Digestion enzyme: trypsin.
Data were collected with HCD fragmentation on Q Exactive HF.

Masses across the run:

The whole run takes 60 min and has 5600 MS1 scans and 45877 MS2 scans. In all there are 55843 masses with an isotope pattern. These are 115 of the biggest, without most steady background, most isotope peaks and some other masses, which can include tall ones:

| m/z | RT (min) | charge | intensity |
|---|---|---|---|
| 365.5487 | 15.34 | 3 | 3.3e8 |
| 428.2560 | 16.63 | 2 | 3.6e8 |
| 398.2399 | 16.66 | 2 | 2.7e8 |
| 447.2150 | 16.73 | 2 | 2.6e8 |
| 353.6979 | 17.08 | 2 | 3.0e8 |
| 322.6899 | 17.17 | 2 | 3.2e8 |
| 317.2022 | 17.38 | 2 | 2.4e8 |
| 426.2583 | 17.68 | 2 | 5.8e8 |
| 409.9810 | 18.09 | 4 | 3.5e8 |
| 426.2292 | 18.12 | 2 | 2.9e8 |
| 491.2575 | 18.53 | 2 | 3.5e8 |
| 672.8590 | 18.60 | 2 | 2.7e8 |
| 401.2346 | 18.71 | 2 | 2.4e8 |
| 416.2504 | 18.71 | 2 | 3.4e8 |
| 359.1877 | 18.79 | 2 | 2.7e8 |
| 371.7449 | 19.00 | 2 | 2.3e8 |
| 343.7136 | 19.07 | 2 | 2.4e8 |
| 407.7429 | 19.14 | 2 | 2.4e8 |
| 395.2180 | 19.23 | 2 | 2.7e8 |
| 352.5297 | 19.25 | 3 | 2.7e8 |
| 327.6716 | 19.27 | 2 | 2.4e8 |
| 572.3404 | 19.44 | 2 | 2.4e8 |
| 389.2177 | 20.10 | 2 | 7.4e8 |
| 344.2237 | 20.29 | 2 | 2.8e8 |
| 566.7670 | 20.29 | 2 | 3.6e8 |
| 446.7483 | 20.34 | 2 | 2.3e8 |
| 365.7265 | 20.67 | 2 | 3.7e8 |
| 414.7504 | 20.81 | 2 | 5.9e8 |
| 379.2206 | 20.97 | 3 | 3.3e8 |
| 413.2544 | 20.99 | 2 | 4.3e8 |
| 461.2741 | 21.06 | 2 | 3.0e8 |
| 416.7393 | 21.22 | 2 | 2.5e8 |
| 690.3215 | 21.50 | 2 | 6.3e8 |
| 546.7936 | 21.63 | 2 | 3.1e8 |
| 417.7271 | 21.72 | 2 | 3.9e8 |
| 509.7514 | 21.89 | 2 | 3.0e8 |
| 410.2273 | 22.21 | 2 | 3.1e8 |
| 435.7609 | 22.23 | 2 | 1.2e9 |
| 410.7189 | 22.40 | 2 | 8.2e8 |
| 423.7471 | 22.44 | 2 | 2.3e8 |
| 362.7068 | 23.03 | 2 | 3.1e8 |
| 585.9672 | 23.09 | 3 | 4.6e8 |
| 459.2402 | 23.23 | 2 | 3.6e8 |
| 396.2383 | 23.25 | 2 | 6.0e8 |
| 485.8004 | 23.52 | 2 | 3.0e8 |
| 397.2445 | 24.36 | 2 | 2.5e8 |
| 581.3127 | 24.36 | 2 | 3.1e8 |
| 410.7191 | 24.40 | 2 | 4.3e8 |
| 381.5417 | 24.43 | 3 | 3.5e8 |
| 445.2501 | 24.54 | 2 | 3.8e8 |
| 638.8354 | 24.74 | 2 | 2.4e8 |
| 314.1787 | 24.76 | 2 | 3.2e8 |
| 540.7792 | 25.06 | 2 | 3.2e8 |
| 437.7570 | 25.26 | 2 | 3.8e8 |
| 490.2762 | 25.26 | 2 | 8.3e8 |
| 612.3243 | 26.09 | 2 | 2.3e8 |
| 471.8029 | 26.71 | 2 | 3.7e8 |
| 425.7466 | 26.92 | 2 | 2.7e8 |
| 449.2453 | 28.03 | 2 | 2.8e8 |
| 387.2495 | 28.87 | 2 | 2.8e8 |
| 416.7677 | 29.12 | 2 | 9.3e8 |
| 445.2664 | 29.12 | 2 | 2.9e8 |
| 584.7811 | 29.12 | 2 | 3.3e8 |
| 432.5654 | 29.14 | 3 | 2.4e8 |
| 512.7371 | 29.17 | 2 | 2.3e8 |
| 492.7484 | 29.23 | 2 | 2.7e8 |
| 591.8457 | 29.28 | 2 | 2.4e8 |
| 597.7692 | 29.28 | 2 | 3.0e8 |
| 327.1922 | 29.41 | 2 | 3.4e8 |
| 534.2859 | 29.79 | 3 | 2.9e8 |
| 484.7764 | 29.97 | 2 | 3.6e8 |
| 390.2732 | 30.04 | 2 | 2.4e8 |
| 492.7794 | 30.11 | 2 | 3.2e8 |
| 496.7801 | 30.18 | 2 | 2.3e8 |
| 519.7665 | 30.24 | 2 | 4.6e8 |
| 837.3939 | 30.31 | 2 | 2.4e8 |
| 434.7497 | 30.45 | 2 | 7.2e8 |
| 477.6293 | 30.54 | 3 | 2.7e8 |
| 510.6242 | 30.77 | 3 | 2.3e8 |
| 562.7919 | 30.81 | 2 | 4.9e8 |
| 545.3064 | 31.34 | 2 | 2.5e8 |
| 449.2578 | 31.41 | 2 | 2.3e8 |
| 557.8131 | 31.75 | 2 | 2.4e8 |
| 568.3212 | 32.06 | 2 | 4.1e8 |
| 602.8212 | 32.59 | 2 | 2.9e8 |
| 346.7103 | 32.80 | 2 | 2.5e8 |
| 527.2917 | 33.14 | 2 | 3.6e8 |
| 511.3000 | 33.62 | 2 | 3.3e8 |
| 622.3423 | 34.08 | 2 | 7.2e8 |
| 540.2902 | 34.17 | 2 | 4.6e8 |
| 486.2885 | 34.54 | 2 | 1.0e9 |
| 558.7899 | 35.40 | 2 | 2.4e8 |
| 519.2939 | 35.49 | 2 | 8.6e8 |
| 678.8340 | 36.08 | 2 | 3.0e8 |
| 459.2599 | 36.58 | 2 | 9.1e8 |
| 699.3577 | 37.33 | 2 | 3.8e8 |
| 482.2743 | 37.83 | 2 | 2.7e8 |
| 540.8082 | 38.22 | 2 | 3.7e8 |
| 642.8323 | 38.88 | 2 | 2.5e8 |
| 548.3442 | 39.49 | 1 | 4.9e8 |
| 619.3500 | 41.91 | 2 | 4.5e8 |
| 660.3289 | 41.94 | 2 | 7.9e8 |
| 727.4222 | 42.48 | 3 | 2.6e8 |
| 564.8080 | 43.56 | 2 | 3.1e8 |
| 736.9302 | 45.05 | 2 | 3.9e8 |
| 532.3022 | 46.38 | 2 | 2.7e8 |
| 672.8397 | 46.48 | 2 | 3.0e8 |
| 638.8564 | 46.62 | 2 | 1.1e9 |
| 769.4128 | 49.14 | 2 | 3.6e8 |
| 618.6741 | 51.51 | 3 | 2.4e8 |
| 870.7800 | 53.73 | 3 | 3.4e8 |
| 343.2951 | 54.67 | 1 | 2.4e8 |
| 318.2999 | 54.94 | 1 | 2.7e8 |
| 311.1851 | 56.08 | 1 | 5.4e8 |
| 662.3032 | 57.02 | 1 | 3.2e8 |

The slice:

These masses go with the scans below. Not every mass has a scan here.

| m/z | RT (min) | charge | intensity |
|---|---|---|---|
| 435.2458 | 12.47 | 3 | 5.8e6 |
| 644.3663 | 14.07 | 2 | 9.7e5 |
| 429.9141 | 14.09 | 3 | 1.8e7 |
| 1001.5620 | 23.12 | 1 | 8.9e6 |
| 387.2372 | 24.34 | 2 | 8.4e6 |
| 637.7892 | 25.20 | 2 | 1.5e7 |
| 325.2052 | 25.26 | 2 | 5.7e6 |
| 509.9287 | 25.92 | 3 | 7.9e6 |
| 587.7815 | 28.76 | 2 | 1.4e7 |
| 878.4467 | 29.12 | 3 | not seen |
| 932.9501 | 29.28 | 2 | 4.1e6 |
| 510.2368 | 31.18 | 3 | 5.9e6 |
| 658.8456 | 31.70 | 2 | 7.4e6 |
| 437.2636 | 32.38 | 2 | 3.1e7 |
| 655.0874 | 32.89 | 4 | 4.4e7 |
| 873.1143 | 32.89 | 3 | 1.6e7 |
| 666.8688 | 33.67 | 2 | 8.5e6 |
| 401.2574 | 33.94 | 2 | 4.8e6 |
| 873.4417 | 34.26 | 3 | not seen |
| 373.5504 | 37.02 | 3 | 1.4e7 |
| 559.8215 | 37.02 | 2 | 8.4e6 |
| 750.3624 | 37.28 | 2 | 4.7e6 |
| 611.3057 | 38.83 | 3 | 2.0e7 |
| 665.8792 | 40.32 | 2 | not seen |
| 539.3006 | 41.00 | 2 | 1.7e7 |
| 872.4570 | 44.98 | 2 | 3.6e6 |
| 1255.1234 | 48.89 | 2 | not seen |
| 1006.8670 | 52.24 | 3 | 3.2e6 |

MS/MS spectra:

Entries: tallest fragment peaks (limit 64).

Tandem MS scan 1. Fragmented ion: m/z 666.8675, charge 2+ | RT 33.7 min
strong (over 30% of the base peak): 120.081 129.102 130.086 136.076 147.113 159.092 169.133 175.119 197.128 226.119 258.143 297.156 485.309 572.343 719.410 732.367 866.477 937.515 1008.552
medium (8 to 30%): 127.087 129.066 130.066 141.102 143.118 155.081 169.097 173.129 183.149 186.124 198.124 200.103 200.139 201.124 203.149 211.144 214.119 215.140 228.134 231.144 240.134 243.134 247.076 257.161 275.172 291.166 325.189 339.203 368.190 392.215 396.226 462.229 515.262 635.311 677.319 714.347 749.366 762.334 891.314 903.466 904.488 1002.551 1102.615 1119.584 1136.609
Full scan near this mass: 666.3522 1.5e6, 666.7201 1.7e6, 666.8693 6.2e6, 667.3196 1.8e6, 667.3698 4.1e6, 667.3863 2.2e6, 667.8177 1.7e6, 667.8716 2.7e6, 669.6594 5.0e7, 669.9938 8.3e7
Matched peaks: 147.113 y1 +K; 275.172 y2 +Q; 485.309 y4 +PL; 572.343 y5 +S; 719.410 y6 +F; 866.477 y7 +F; 937.515 y8 +A; 1008.552 y9 +A; 1136.609 y10 +Q; 197.128 b2 +VP; 325.189 b3 +Q; 396.226 b4 +A; 129.102 y1-H2O; 130.086 y1-NH3; 257.161 y2-H2O; 258.143 y2-NH3; 1119.584 y10-NH3; 169.133 a2; 183.149 PL-CO internal; 198.124 PQ-CO internal; 200.103 QA internal; 211.144 PL internal; 226.119 PQ internal; 297.156 PQA internal; 339.203 PLQ internal; 368.190 PQAA internal; 515.262 PQAAF internal; 120.081 imm(F)
Candidate: VPQAAFFSPLQK, probability 0.99

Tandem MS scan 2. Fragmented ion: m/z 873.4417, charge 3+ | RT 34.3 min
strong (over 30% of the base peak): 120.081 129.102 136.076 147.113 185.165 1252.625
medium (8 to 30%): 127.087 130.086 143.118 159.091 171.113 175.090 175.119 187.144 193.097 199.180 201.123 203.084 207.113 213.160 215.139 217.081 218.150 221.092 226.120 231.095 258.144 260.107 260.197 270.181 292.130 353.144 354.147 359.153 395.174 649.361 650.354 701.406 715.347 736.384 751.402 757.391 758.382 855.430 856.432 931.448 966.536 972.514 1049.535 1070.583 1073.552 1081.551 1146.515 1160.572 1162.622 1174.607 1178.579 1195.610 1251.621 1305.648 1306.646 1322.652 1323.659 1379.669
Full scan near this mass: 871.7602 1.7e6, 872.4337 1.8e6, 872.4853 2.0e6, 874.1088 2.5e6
Matched peaks: 147.113 y1 +K; 736.384 y7; 972.514 y9 +VH; 1073.552 y10 +T; 1174.607 y11 +T; 1305.648 y12 +M; 213.160 b2 +VL; 757.391 b6; 129.102 y1-H2O; 130.086 y1-NH3; 258.144 y2-NH3; 855.430 y8-H2O; 1251.621 y23-NH3^2; 185.165 a2; 159.091 imm(W); 1306.646 y12 M+1
Candidate: VLN[Deamidated]DKWGITDGLMTTVHSTTATQK, probability 0.85

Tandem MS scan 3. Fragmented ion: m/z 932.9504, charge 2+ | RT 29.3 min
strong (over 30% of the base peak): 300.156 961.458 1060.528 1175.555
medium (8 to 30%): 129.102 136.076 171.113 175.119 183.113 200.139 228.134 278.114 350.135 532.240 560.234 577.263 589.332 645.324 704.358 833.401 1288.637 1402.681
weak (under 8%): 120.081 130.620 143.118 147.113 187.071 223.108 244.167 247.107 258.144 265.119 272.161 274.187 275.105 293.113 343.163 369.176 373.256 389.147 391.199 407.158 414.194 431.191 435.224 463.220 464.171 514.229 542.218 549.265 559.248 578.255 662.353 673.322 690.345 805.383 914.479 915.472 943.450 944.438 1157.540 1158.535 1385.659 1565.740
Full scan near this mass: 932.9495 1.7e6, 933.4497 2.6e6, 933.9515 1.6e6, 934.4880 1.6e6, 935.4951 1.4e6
Matched peaks: 175.119 y1 +R; 274.187 y2 +V; 373.256 y3 +V; 589.332 y5 +SE; 704.358 y6 +D; 833.401 y7 +E; 961.458 y8 +Q; 1060.528 y9 +V; 1175.555 y10 +D; 1288.637 y11 +I; 1402.681 y12 +N; 1565.740 y13 +Y; 171.113 b2 +LG; 300.156 b3 +E; 463.220 b4 +Y; 577.263 b5 +N; 690.345 b6 +I; 943.450 y8-H2O; 944.438 y8-NH3; 1157.540 y10-H2O; 1158.535 y10-NH3; 1385.659 y12-NH3; 559.248 b5-H2O; 560.234 b5-NH3; 673.322 b6-NH3; 143.118 a2; 272.161 a3; 435.224 a4; 549.265 a5; 662.353 a6; 187.071 GE internal; 200.139 NI-CO internal; 228.134 NI internal; 265.119 EY-CO internal; 275.105 EY-H2O internal; 278.114 YN internal; 293.113 EY internal; 343.163 NID internal; 350.135 GEY internal; 389.147 EYN-H2O internal; 391.199 YNI internal; 407.158 EYN internal; 136.076 imm(Y)
Candidate: LGEYNIDVQEDSEVVR, probability 0.99

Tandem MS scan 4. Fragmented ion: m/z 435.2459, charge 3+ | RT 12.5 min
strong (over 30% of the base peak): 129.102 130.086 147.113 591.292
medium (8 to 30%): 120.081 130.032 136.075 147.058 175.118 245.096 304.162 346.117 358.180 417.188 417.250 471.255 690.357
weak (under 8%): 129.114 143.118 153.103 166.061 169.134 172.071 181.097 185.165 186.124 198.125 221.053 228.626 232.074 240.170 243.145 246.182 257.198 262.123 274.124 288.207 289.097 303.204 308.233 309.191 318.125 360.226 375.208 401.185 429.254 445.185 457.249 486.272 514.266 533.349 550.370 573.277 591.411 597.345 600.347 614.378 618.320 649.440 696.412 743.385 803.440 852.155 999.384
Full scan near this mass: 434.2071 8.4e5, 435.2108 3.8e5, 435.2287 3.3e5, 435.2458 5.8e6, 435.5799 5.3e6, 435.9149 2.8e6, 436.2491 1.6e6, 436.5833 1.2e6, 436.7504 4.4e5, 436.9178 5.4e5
Matched peaks: 147.113 y1 +K; 246.182 y2 +V; 303.204 y3 +G; 360.226 y4 +G; 417.250 y5 +G; 690.357 y7 +IC[Carbamidomethyl]; 803.440 y8 +L; 257.198 b2 +KK; 129.102 b2^2; 614.378 b5 +PM[Oxidation]L; 130.086 y1-NH3; 240.170 b2-NH3; 550.370 b5-CH4SO; 597.345 b5-NH3; 172.071 GGG internal; 245.096 PM[Oxidation] internal; 274.124 IC[Carbamidomethyl] internal; 358.180 PM[Oxidation]L internal; 486.272 KPM[Oxidation]L internal
Candidate: KKPM[Oxidation]LIC[Carbamidomethyl]GGGVK, probability 0.99

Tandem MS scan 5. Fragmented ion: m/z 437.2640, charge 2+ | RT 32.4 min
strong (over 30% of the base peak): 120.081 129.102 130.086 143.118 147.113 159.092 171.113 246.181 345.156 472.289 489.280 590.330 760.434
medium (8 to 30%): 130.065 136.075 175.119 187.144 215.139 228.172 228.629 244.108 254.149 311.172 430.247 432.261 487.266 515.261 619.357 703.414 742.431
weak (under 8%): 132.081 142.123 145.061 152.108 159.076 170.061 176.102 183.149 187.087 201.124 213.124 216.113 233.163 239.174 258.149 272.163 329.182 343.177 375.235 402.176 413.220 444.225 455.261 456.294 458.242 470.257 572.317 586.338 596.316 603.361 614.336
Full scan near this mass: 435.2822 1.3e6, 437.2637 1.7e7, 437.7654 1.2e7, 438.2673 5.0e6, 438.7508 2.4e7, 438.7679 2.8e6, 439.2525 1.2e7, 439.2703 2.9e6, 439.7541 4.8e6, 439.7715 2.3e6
Matched peaks: 147.113 y1 +K; 246.181 y2 +V; 432.261 y3 +W; 489.280 y4 +G; 590.330 y5 +T; 703.414 y6 +L; 760.434 y7 +G; 171.113 b2 +LG; 129.102 y1-H2O; 130.086 y1-NH3; 228.172 y2-H2O; 572.317 y5-H2O; 742.431 y7-H2O; 143.118 a2; 159.076 TG internal; 187.144 LT-CO internal; 215.139 LT internal; 216.113 GW-CO internal; 244.108 GW internal; 254.149 GLT-H2O internal; 272.163 GLT internal; 329.182 GLTG internal; 343.177 GWV internal; 345.156 TGW internal; 444.225 TGWV internal; 458.242 LTGW internal; 159.092 imm(W)
Candidate: LGLTGWVK, probability 0.50 or LGITGWVK, probability 0.50
The I/L forms fit the peaks equally well.

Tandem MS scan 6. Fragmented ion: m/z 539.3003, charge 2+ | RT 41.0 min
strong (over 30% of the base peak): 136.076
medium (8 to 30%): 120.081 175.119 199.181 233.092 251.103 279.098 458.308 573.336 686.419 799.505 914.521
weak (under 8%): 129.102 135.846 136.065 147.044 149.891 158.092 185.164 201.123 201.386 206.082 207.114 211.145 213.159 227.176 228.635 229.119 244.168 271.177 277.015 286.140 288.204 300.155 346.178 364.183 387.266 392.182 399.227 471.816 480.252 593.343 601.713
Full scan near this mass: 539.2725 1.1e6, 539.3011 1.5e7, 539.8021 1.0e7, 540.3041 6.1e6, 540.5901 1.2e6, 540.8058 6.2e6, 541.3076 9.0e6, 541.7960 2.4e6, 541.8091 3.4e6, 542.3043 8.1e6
Matched peaks: 175.119 y1 +R; 288.204 y2 +L; 458.308 y4 +AV; 573.336 y5 +D; 686.419 y6 +I; 799.505 y7 +I; 279.098 b2 +YD; 392.182 b3 +I; 158.092 y1-NH3; 271.177 y2-NH3; 251.103 a2; 364.183 a3; 185.164 VL-CO internal; 199.181 II-CO internal; 201.123 DI-CO internal; 213.159 VL internal; 227.176 II internal; 229.119 DI internal; 286.140 DAV internal; 300.155 IDA internal; 399.227 IDAV internal; 136.076 imm(Y)
Candidate: YDIIDAVLR, probability 0.99

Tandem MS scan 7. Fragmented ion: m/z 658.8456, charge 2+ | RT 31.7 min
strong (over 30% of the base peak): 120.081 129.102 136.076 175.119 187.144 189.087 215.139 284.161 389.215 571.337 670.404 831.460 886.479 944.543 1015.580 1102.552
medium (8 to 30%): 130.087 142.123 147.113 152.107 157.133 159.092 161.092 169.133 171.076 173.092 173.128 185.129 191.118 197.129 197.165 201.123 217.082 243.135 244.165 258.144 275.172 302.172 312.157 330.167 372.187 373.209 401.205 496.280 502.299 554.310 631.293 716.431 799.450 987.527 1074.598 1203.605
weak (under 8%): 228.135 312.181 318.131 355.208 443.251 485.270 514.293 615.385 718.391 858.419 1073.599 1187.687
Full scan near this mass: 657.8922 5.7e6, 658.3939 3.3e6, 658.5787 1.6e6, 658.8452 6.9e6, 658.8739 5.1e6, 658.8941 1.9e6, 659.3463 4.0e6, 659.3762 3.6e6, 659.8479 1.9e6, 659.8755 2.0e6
Matched peaks: 175.119 y1 +R; 571.337 y4 +PLW; 670.404 y5 +V; 799.450 y6 +E; 886.479 y7 +S; 987.527 y8 +T; 1102.552 y9 +D; 1203.605 y10 +T; 215.139 b2 +LT; 330.167 b3 +D; 554.310 y4-NH3; 197.129 b2-H2O; 312.157 b3-H2O; 187.144 a2; 302.172 a3; 318.131 TDT internal; 159.092 imm(W)
Candidate: LTDTSEVPLWR, probability 0.99
Looks chimeric with: TSIAIDTIINQK, 2+, precursor 658.87. Ions: 147.113 y1; 189.087 b2; 275.172 y2; 373.209 b4; 389.215 y3; 502.299 y4; 615.385 y5; 716.431 y6; 831.460 y7; 944.543 y8; 1015.580 y9

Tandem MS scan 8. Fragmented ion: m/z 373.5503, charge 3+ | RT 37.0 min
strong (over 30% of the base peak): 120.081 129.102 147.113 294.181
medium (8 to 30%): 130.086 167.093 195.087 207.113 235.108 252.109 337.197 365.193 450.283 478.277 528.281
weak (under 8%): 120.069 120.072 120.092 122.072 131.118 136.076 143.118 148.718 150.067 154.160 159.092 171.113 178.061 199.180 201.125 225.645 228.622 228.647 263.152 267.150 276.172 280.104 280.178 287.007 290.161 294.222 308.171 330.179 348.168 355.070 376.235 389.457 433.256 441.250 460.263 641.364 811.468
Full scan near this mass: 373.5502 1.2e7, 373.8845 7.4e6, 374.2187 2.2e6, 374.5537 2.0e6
Matched peaks: 147.113 y1 +K; 294.181 y2 +F; 441.250 y3 +F; 528.281 y4 +S; 641.364 y5 +L; 811.468 y7 +GL; 171.113 b2 +LG; 308.171 b3 +H; 365.193 b4 +G; 478.277 b5 +L; 129.102 y1-H2O; 130.086 y1-NH3; 276.172 y2-H2O; 290.161 b3-H2O; 460.263 b5-H2O; 143.118 a2; 280.178 a3; 337.197 a4; 450.283 a5; 167.093 GH-CO internal; 195.087 GH internal; 201.125 LS internal; 207.113 SF-CO internal; 235.108 SF internal; 252.109 GHG internal; 120.081 imm(F)
Candidate: LGHGLLSFFK, probability 0.99

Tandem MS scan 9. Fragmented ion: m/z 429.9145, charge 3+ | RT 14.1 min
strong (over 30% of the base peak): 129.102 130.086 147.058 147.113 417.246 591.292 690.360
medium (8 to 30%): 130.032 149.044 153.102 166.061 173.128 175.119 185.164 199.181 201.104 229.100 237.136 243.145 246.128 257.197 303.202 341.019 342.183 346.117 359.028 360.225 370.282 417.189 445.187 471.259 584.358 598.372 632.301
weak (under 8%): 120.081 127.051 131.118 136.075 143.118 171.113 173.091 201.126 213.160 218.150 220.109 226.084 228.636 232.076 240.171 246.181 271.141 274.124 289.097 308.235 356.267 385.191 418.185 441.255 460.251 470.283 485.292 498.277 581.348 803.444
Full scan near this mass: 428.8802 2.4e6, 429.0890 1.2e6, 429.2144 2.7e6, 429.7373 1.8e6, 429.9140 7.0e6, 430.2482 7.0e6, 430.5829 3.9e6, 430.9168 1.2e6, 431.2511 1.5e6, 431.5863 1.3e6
Compared with scan 4, the neutral mass is about 15.99 Da lighter. Recurring here: that scan's b2^2, y1, y2, y3, y4, y5, y7 and y8. Moved by the same mass: that scan's b5 to 598.372.
Matched peaks: 147.113 y1 +K; 246.181 y2 +V; 303.202 y3 +G; 360.225 y4 +G; 417.246 y5 +G; 690.360 y7 +IC[Carbamidomethyl]; 803.444 y8 +L; 257.197 b2 +KK; 129.102 b2^2; 485.292 b4 +PM; 243.145 b4^2; 598.372 b5 +L; 130.086 y1-NH3; 240.171 b2-NH3; 581.348 b5-NH3; 271.141 GGGV internal; 342.183 PML internal; 470.283 KPML internal
Candidate: KKPMLIC[Carbamidomethyl]GGGVK, probability 0.99

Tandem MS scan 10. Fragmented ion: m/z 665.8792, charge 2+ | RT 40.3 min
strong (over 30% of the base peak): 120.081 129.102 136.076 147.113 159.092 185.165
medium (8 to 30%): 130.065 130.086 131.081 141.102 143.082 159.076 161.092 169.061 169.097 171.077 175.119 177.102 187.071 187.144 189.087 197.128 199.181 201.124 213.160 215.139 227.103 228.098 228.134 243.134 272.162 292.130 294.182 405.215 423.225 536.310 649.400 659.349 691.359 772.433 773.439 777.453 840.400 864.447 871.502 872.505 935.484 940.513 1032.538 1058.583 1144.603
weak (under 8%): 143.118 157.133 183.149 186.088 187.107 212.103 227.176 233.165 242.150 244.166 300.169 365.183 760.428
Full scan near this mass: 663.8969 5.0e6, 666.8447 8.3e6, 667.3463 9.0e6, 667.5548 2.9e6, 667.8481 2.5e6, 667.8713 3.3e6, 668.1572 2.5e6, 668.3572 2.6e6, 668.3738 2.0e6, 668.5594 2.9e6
Matched peaks: 175.119 y1 +R; 659.349 y5; 772.433 y6 +I; 871.502 y7 +V; 159.076 b2 +SA; 272.162 b3 +L; 131.081 a2; 244.166 a3; 159.092 imm(W); 773.439 y6 M+1; 872.505 y7 M+1
Candidate: SALWVIEQLNR at M+2, probability 0.75

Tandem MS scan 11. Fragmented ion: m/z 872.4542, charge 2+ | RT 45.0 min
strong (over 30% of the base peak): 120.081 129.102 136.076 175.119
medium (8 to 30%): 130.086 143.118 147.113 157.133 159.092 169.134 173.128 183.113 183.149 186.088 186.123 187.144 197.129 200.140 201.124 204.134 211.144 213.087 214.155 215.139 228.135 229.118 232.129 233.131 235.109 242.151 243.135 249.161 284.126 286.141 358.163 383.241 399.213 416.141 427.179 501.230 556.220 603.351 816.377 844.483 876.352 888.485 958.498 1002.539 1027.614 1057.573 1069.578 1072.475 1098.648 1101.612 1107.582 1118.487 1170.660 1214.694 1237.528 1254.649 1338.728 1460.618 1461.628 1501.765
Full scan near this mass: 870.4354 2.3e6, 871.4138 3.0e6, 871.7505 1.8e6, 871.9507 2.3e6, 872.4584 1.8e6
Matched peaks: 147.113 y1 +K; 603.351 y5; 888.485 y7 +WV; 1002.539 y8 +N; 1101.612 y9 +V; 1214.694 y10 +I; 186.088 b2 +AN; 416.141 b4 +DD; 129.102 y1-H2O; 130.086 y1-NH3; 159.092 imm(W)
Candidate: ANDDIIVNWVNQTLK at M+1, probability 0.99

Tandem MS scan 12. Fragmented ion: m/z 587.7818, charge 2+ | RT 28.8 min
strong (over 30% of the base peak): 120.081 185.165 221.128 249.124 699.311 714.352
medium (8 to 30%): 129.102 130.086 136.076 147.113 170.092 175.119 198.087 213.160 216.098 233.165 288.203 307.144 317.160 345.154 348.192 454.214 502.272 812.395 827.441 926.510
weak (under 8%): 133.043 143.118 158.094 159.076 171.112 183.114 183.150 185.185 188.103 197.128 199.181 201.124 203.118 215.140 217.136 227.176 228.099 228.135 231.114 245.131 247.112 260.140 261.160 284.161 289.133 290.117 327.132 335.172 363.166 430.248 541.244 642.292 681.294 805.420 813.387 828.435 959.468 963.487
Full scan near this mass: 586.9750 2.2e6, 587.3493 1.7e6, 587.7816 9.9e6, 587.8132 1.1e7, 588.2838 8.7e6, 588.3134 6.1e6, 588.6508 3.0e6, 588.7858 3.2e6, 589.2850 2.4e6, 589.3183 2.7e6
Matched peaks: 147.113 y1 +K; 307.144 y2 +C[Carbamidomethyl]; 454.214 y3 +F; 541.244 y4 +S; 642.292 y5 +T; 699.311 y6 +G; 812.395 y7 +L; 959.468 y8 +F; 216.098 b3 +GGT; 363.166 b4 +F; 129.102 y1-H2O; 130.086 y1-NH3; 289.133 y2-H2O; 290.117 y2-NH3; 198.087 b3-H2O; 345.154 b4-H2O; 188.103 a3; 335.172 a4; 120.081 imm(F); 133.043 imm(C(cam))
Candidate: GGTFLGTSFC[Carbamidomethyl]K, probability 0.99

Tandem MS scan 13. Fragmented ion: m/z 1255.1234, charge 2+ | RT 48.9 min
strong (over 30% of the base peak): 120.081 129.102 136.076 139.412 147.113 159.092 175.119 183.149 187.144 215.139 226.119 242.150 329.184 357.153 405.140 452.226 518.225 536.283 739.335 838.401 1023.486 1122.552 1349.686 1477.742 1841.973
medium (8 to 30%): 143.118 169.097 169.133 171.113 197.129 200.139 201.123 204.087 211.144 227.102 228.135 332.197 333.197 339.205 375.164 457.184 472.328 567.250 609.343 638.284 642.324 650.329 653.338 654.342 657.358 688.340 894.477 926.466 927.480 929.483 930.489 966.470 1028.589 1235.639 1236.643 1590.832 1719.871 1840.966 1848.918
Matched peaks: 175.119 y1 +R; 452.226 y3 +YN; 567.250 y4 +D; 638.284 y5 +A; 739.335 y6 +T; 838.401 y7 +V; 966.470 y8 +Q; 1023.486 y9 +G; 1122.552 y10 +V; 1235.639 y11 +I; 1349.686 y12 +N; 1477.742 y13 +Q; 1590.832 y14 +I; 1719.871 y15 +E; 1848.918 y16 +E; 375.164 b3 +TSW; 357.153 b3-H2O; 642.324 b6-H2O; 187.144 LT-CO internal; 197.129 LT-H2O internal; 200.139 NI-CO internal; 201.123 VT internal; 215.139 LT internal; 228.135 NI internal; 242.150 IQ internal; 329.184 QVT internal; 136.076 imm(Y); 159.092 imm(W); 1236.643 y11 M+1
Candidate: TSWLTAEEIQNIVGQVTADYNR at M+1, probability 0.99

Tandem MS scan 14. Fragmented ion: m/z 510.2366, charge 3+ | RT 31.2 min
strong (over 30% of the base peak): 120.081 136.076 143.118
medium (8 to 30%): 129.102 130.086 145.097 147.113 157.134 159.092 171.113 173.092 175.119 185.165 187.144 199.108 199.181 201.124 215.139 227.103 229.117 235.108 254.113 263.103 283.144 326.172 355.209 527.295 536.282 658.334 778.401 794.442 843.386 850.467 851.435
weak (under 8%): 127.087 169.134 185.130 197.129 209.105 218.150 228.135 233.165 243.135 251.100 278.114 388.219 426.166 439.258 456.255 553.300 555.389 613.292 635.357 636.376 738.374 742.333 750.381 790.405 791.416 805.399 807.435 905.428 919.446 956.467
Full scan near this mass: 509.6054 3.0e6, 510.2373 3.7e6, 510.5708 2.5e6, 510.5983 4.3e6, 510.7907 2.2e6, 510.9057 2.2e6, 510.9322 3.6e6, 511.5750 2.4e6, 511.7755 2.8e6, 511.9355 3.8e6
Matched peaks: 147.113 y1 +K; 218.150 y2 +A; 355.209 y3 +H; 613.292 y5 +EE; 742.333 y6 +E; 843.386 y7 +T; 956.467 y8 +I; 426.166 b3 +YFD; 129.102 y1-H2O; 130.086 y1-NH3; 201.124 y2-NH3; 283.144 a2; 120.081 imm(F); 136.076 imm(Y)
Candidate: YFDFITEEEHAK, probability 0.99
Looks chimeric with: ATPEVINFMATHAK, 3+, precursor 510.60. Ions: 173.092 b2; 456.255 y4; 527.295 y5; 658.334 y6; 805.399 y7; 919.446 y8

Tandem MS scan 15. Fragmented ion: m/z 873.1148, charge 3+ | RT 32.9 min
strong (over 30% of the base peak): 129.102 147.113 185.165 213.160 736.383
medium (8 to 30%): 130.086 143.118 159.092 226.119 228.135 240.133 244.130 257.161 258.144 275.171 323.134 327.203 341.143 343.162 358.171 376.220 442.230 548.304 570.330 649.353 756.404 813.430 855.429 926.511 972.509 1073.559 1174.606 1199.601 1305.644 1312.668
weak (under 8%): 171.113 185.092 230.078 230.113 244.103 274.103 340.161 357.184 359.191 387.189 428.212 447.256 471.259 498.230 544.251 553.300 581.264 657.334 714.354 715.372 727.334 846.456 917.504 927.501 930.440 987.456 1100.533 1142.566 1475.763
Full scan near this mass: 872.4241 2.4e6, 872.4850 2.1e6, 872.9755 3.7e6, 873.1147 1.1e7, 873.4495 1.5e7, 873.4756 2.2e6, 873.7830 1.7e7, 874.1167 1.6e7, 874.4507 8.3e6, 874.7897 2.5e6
Relative to scan 2, this peptide measures about 0.98 Da lighter. Recurring here: scan 2's b2, y1, y7, y9, y10, y11 and y12. Shifted by that mass: scan 2's b6 to 756.404.
Matched peaks: 147.113 y1 +K; 275.171 y2 +Q; 376.220 y3 +T; 447.256 y4 +A; 548.304 y5 +T; 649.353 y6 +T; 736.383 y7 +S; 972.509 y9 +VH; 1073.559 y10 +T; 1174.606 y11 +T; 1305.644 y12 +M; 1475.763 y14 +GL; 213.160 b2 +VL; 327.203 b3 +N; 442.230 b4 +D; 570.330 b5 +K; 756.404 b6 +W; 813.430 b7 +G; 926.511 b8 +I; 1199.601 b11 +TDG; 129.102 y1-H2O; 130.086 y1-NH3; 257.161 y2-H2O; 258.144 y2-NH3; 359.191 y3-NH3; 855.429 y8-H2O; 553.300 b5-NH3; 185.165 a2; 143.118 GI-CO internal; 171.113 GI internal; 228.135 LN internal; 230.078 ND internal; 230.113 TQ internal; 244.130 DK internal; 274.103 TDG internal; 343.162 LND internal; 358.171 NDK internal; 387.189 GITD internal; 471.259 LNDK internal; 544.251 NDKW internal; 159.092 imm(W)
Candidate: VLNDKWGITDGLMTTVHSTTATQK, probability 0.99

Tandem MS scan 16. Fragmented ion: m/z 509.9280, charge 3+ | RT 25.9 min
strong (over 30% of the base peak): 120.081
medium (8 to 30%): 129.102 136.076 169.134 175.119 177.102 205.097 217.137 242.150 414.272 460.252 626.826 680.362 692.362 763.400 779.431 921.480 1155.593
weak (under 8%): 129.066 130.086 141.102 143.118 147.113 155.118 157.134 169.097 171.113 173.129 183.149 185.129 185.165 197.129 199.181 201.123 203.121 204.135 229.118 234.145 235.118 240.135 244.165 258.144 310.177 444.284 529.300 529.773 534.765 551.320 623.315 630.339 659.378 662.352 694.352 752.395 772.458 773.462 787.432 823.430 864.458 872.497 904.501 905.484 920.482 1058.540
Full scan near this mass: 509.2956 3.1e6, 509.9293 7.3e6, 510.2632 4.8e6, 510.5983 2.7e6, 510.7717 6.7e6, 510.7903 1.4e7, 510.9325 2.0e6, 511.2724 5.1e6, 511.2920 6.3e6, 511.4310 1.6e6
Matched peaks: 175.119 y1 +R; 460.252 y4 +GLD; 623.315 y5 +Y; 694.352 y6 +A; 864.458 y8 +GL; 921.480 y9 +G; 1058.540 y10 +H; 529.773 y10^2; 1155.593 y11 +P; 626.826 y12^2 +P; 205.097 b2 +FG; 534.765 b11^2; 177.102 a2; 129.066 GA internal; 141.102 AP-CO internal; 143.118 GL-CO internal; 157.134 LA-CO internal; 169.097 AP internal; 171.113 GL internal; 185.129 LA internal; 201.123 LD-CO internal; 229.118 LD internal; 235.118 PH internal; 242.150 GLA internal; 120.081 imm(F); 136.076 imm(Y)
Candidate: FGAPPHGGLAYGLDR, probability 0.99

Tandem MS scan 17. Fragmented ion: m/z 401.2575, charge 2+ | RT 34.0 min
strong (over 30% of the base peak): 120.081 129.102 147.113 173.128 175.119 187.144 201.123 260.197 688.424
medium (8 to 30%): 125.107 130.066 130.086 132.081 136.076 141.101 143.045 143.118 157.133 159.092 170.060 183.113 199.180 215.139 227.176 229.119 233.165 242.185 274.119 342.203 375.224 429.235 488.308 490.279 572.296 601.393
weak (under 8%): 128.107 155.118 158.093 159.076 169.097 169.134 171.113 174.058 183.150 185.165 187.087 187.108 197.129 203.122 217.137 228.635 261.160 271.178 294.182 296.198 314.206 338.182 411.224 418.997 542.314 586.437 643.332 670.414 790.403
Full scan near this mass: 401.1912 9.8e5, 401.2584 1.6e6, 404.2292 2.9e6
Matched peaks: 147.113 y1 +K; 260.197 y2 +I; 375.224 y3 +D; 488.308 y4 +I; 601.393 y5 +I; 688.424 y6 +S; 201.123 b2 +LS; 314.206 b3 +I; 542.314 b5 +ID; 129.102 y1-H2O; 130.086 y1-NH3; 242.185 y2-H2O; 670.414 y6-H2O; 183.113 b2-H2O; 296.198 b3-H2O; 173.128 a2; 199.180 II-CO internal; 227.176 II internal; 229.119 ID internal; 342.203 IID internal; 429.235 SIID internal
Candidate: LSIIDIK, probability 0.30 or ISLLDIK, probability 0.30 or LSIIDLK, probability 0.30
The I/L forms fit the peaks equally well.

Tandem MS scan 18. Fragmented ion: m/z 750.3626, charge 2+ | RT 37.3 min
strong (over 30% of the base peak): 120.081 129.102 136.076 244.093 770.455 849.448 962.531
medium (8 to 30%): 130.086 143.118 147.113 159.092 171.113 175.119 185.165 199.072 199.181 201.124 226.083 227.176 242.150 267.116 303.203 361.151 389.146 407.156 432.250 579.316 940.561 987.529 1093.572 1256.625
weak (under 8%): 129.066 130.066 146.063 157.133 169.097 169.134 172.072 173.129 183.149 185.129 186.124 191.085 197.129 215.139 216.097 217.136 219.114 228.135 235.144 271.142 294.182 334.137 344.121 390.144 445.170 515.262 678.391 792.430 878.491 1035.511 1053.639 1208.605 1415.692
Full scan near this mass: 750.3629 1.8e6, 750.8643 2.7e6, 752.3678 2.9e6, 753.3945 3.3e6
Matched peaks: 147.113 y1 +K; 303.203 y3 +GV; 432.250 y4 +E; 579.316 y5 +F; 678.391 y6 +V; 792.430 y7 +N; 849.448 y8 +G; 962.531 y9 +L; 1093.572 y10 +M; 1256.625 y11 +Y; 244.093 b2 +EN; 407.156 b3 +Y; 129.102 y1-H2O; 130.086 y1-NH3; 226.083 b2-H2O; 389.146 b3-H2O; 216.097 a2; 143.118 LG-CO internal; 171.113 LG internal; 172.072 GN internal; 271.142 GNV internal; 120.081 imm(F); 136.076 imm(Y)
Candidate: ENYMLGNVFEGVK, probability 0.99

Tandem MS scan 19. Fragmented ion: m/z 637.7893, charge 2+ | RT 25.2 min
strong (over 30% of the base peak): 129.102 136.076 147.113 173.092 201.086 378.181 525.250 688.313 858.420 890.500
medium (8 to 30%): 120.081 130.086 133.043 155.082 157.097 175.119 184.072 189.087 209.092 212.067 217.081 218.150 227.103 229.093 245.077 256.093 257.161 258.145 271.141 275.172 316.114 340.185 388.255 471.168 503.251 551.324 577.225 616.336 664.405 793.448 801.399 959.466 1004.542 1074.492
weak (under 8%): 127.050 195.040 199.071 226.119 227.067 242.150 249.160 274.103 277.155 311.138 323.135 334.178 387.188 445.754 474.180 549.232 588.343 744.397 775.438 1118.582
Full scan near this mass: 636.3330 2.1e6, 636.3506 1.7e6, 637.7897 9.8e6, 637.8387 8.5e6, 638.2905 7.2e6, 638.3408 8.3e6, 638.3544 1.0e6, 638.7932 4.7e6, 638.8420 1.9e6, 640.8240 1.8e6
Matched peaks: 147.113 y1 +K; 218.150 y2 +A; 378.181 y3 +C[Carbamidomethyl]; 525.250 y4 +F; 688.313 y5 +Y; 801.399 y6 +I; 858.420 y7 +G; 959.466 y8 +T; 1074.492 y9 +D; 201.086 b2 +AE; 316.114 b3 +D; 474.180 b5 +TG; 129.102 y1-H2O; 130.086 y1-NH3; 173.092 a2; 189.087 DT-CO internal; 199.071 DT-H2O internal; 217.081 DT internal; 227.067 ED-H2O internal; 245.077 ED internal; 249.160 IY-CO internal; 256.093 DTG-H2O internal; 274.103 DTG internal; 277.155 IY internal; 311.138 YF internal; 334.178 GIY internal; 387.188 DTGI internal; 471.168 YFC[Carbamidomethyl] internal; 120.081 imm(F); 133.043 imm(C(cam)); 136.076 imm(Y)
Candidate: AEDTGIYFC[Carbamidomethyl]AK, probability 0.99
Looks chimeric with: GVNNPEIYLQK, 2+, precursor 637.84. Ions: 157.097 b2; 271.141 b3; 275.172 y2; 388.255 y3; 551.324 y4; 664.405 y5; 793.448 y6; 890.500 y7; 1004.542 y8; 1118.582 y9

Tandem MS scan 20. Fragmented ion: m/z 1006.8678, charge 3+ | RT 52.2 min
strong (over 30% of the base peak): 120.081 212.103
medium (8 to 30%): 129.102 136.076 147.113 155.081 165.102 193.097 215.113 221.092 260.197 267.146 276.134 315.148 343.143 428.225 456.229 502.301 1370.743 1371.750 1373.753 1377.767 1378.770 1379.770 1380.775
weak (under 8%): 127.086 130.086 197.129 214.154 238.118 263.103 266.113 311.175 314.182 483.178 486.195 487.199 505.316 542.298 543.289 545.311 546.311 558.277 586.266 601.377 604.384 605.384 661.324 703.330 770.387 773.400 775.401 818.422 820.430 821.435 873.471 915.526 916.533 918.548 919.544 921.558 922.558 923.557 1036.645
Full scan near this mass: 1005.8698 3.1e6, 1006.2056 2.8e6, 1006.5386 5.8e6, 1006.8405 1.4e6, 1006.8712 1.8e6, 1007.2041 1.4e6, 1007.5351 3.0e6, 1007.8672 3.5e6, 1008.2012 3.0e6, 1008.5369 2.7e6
Matched peaks: no assignments
Candidate: no confident match

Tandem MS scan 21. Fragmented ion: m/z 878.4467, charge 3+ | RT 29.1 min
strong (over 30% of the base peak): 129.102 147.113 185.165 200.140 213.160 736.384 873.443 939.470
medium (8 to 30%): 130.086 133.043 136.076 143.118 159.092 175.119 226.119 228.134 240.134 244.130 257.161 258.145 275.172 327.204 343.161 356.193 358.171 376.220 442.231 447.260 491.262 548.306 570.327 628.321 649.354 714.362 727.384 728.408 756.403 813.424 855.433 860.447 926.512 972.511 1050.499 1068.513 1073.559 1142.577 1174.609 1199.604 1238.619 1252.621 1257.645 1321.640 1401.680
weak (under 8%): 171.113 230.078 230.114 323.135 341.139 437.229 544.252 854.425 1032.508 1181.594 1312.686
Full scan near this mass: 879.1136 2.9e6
Compared with scan 15, this peptide measures about 16.00 Da heavier. Shared peaks include scan 15's y3, y4, y5, y6, y7, y9, y10 and y11. Moved by the same mass: that scan's y12 to 1321.640.
Matched peaks: 147.113 y1 +K; 275.172 y2 +Q; 376.220 y3 +T; 447.260 y4 +A; 548.306 y5 +T; 649.354 y6 +T; 736.384 y7 +S; 873.443 y8 +H; 437.229 y8^2; 972.511 y9 +V; 1073.559 y10 +T; 1174.609 y11 +T; 1321.640 y12 +M[Oxidation]; 854.425 y16^2; 939.470 y18^2 +GI; 1032.508 y19^2 +W; 213.160 b2 +VL; 327.204 b3 +N; 442.231 b4 +D; 570.327 b5 +K; 756.403 b6 +W; 813.424 b7 +G; 926.512 b8 +I; 1142.577 b10 +TD; 1199.604 b11 +G; 1312.686 b12 +L; 129.102 y1-H2O; 130.086 y1-NH3; 257.161 y2-H2O; 258.145 y2-NH3; 855.433 y8-H2O; 1257.645 y12-CH4SO; 1181.594 b11-H2O; 185.165 a2; 728.408 a6; 143.118 GI-CO internal; 171.113 GI internal; 200.140 LN-CO internal; 228.134 LN internal; 230.078 ND internal; 230.114 TQ internal; 244.130 DK internal; 343.161 LND internal; 358.171 NDK internal; 544.252 NDKW internal; 159.092 imm(W)
Candidate: VLNDKWGITDGLM[Oxidation]TTVHSTTATQK, probability 0.99

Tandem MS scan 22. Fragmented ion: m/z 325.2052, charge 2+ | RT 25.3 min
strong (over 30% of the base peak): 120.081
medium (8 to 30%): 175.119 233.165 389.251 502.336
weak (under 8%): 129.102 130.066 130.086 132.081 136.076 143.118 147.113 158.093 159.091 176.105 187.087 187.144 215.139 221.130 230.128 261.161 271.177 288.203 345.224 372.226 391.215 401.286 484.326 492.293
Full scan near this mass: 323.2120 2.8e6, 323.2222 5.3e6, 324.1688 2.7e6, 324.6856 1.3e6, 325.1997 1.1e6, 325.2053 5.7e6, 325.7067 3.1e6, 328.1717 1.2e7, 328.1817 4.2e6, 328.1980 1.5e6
Matched peaks: no assignments
Candidate: not identified

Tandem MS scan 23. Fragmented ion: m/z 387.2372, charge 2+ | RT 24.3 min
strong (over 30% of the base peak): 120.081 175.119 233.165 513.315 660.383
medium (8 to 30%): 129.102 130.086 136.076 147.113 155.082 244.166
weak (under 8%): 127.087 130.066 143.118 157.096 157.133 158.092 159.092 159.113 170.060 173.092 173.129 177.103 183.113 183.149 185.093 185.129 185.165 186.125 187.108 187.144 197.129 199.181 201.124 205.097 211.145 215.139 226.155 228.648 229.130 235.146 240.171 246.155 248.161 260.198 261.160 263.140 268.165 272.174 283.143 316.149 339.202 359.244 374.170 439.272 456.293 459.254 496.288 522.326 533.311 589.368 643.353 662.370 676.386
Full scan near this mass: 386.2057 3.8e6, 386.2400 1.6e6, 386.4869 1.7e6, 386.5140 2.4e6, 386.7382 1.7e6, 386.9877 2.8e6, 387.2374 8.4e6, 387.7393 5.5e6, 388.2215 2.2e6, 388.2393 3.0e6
Matched peaks: 175.119 y1 +R; 246.155 y2 +A; 456.293 y4 +LP; 228.648 y4^2; 513.315 y5 +G; 660.383 y6 +F; 261.160 b2 +IF; 158.092 y1-NH3; 229.130 y2-NH3; 439.272 y4-NH3; 496.288 y5-NH3; 643.353 y6-NH3; 233.165 a2; 177.103 FG-CO internal; 183.149 LP-CO internal; 205.097 FG internal; 211.145 LP internal; 268.165 GLP internal; 339.202 GLPA internal; 120.081 imm(F)
Candidate: IFGLPAR, probability 0.65

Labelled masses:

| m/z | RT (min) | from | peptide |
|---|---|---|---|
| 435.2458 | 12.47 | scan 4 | KKPM[Oxidation]LIC[Carbamidomethyl]GGGVK |
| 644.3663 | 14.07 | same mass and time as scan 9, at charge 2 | KKPMLIC[Carbamidomethyl]GGGVK |
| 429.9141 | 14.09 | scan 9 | KKPMLIC[Carbamidomethyl]GGGVK |
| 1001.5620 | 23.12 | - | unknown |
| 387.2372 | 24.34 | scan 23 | IFGLPAR (uncertain) |
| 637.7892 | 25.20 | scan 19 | AEDTGIYFC[Carbamidomethyl]AK |
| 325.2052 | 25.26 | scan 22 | unknown |
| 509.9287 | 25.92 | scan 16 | FGAPPHGGLAYGLDR |
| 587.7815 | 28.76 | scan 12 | GGTFLGTSFC[Carbamidomethyl]K |
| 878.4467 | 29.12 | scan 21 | VLNDKWGITDGLM[Oxidation]TTVHSTTATQK |
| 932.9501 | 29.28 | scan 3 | LGEYNIDVQEDSEVVR |
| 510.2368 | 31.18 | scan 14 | YFDFITEEEHAK |
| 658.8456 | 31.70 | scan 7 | LTDTSEVPLWR |
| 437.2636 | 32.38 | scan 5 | LGLTGWVK (I or L uncertain) |
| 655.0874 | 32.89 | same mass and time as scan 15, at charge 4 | VLNDKWGITDGLMTTVHSTTATQK |
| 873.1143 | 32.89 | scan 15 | VLNDKWGITDGLMTTVHSTTATQK |
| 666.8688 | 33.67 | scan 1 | VPQAAFFSPLQK |
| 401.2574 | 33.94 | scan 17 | LSIIDIK (I or L uncertain) |
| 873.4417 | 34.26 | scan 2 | VLN[Deamidated]DKWGITDGLMTTVHSTTATQK |
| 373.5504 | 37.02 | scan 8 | LGHGLLSFFK |
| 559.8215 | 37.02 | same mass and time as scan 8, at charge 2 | LGHGLLSFFK |
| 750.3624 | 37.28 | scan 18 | ENYMLGNVFEGVK |
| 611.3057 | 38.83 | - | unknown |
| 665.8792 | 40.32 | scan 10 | SALWVIEQLNR at M+2 (uncertain) |
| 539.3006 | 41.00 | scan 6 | YDIIDAVLR |
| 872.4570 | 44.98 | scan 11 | ANDDIIVNWVNQTLK at M+1 |
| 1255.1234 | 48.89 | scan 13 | TSWLTAEEIQNIVGQVTADYNR at M+1 |
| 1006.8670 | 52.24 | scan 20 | unknown |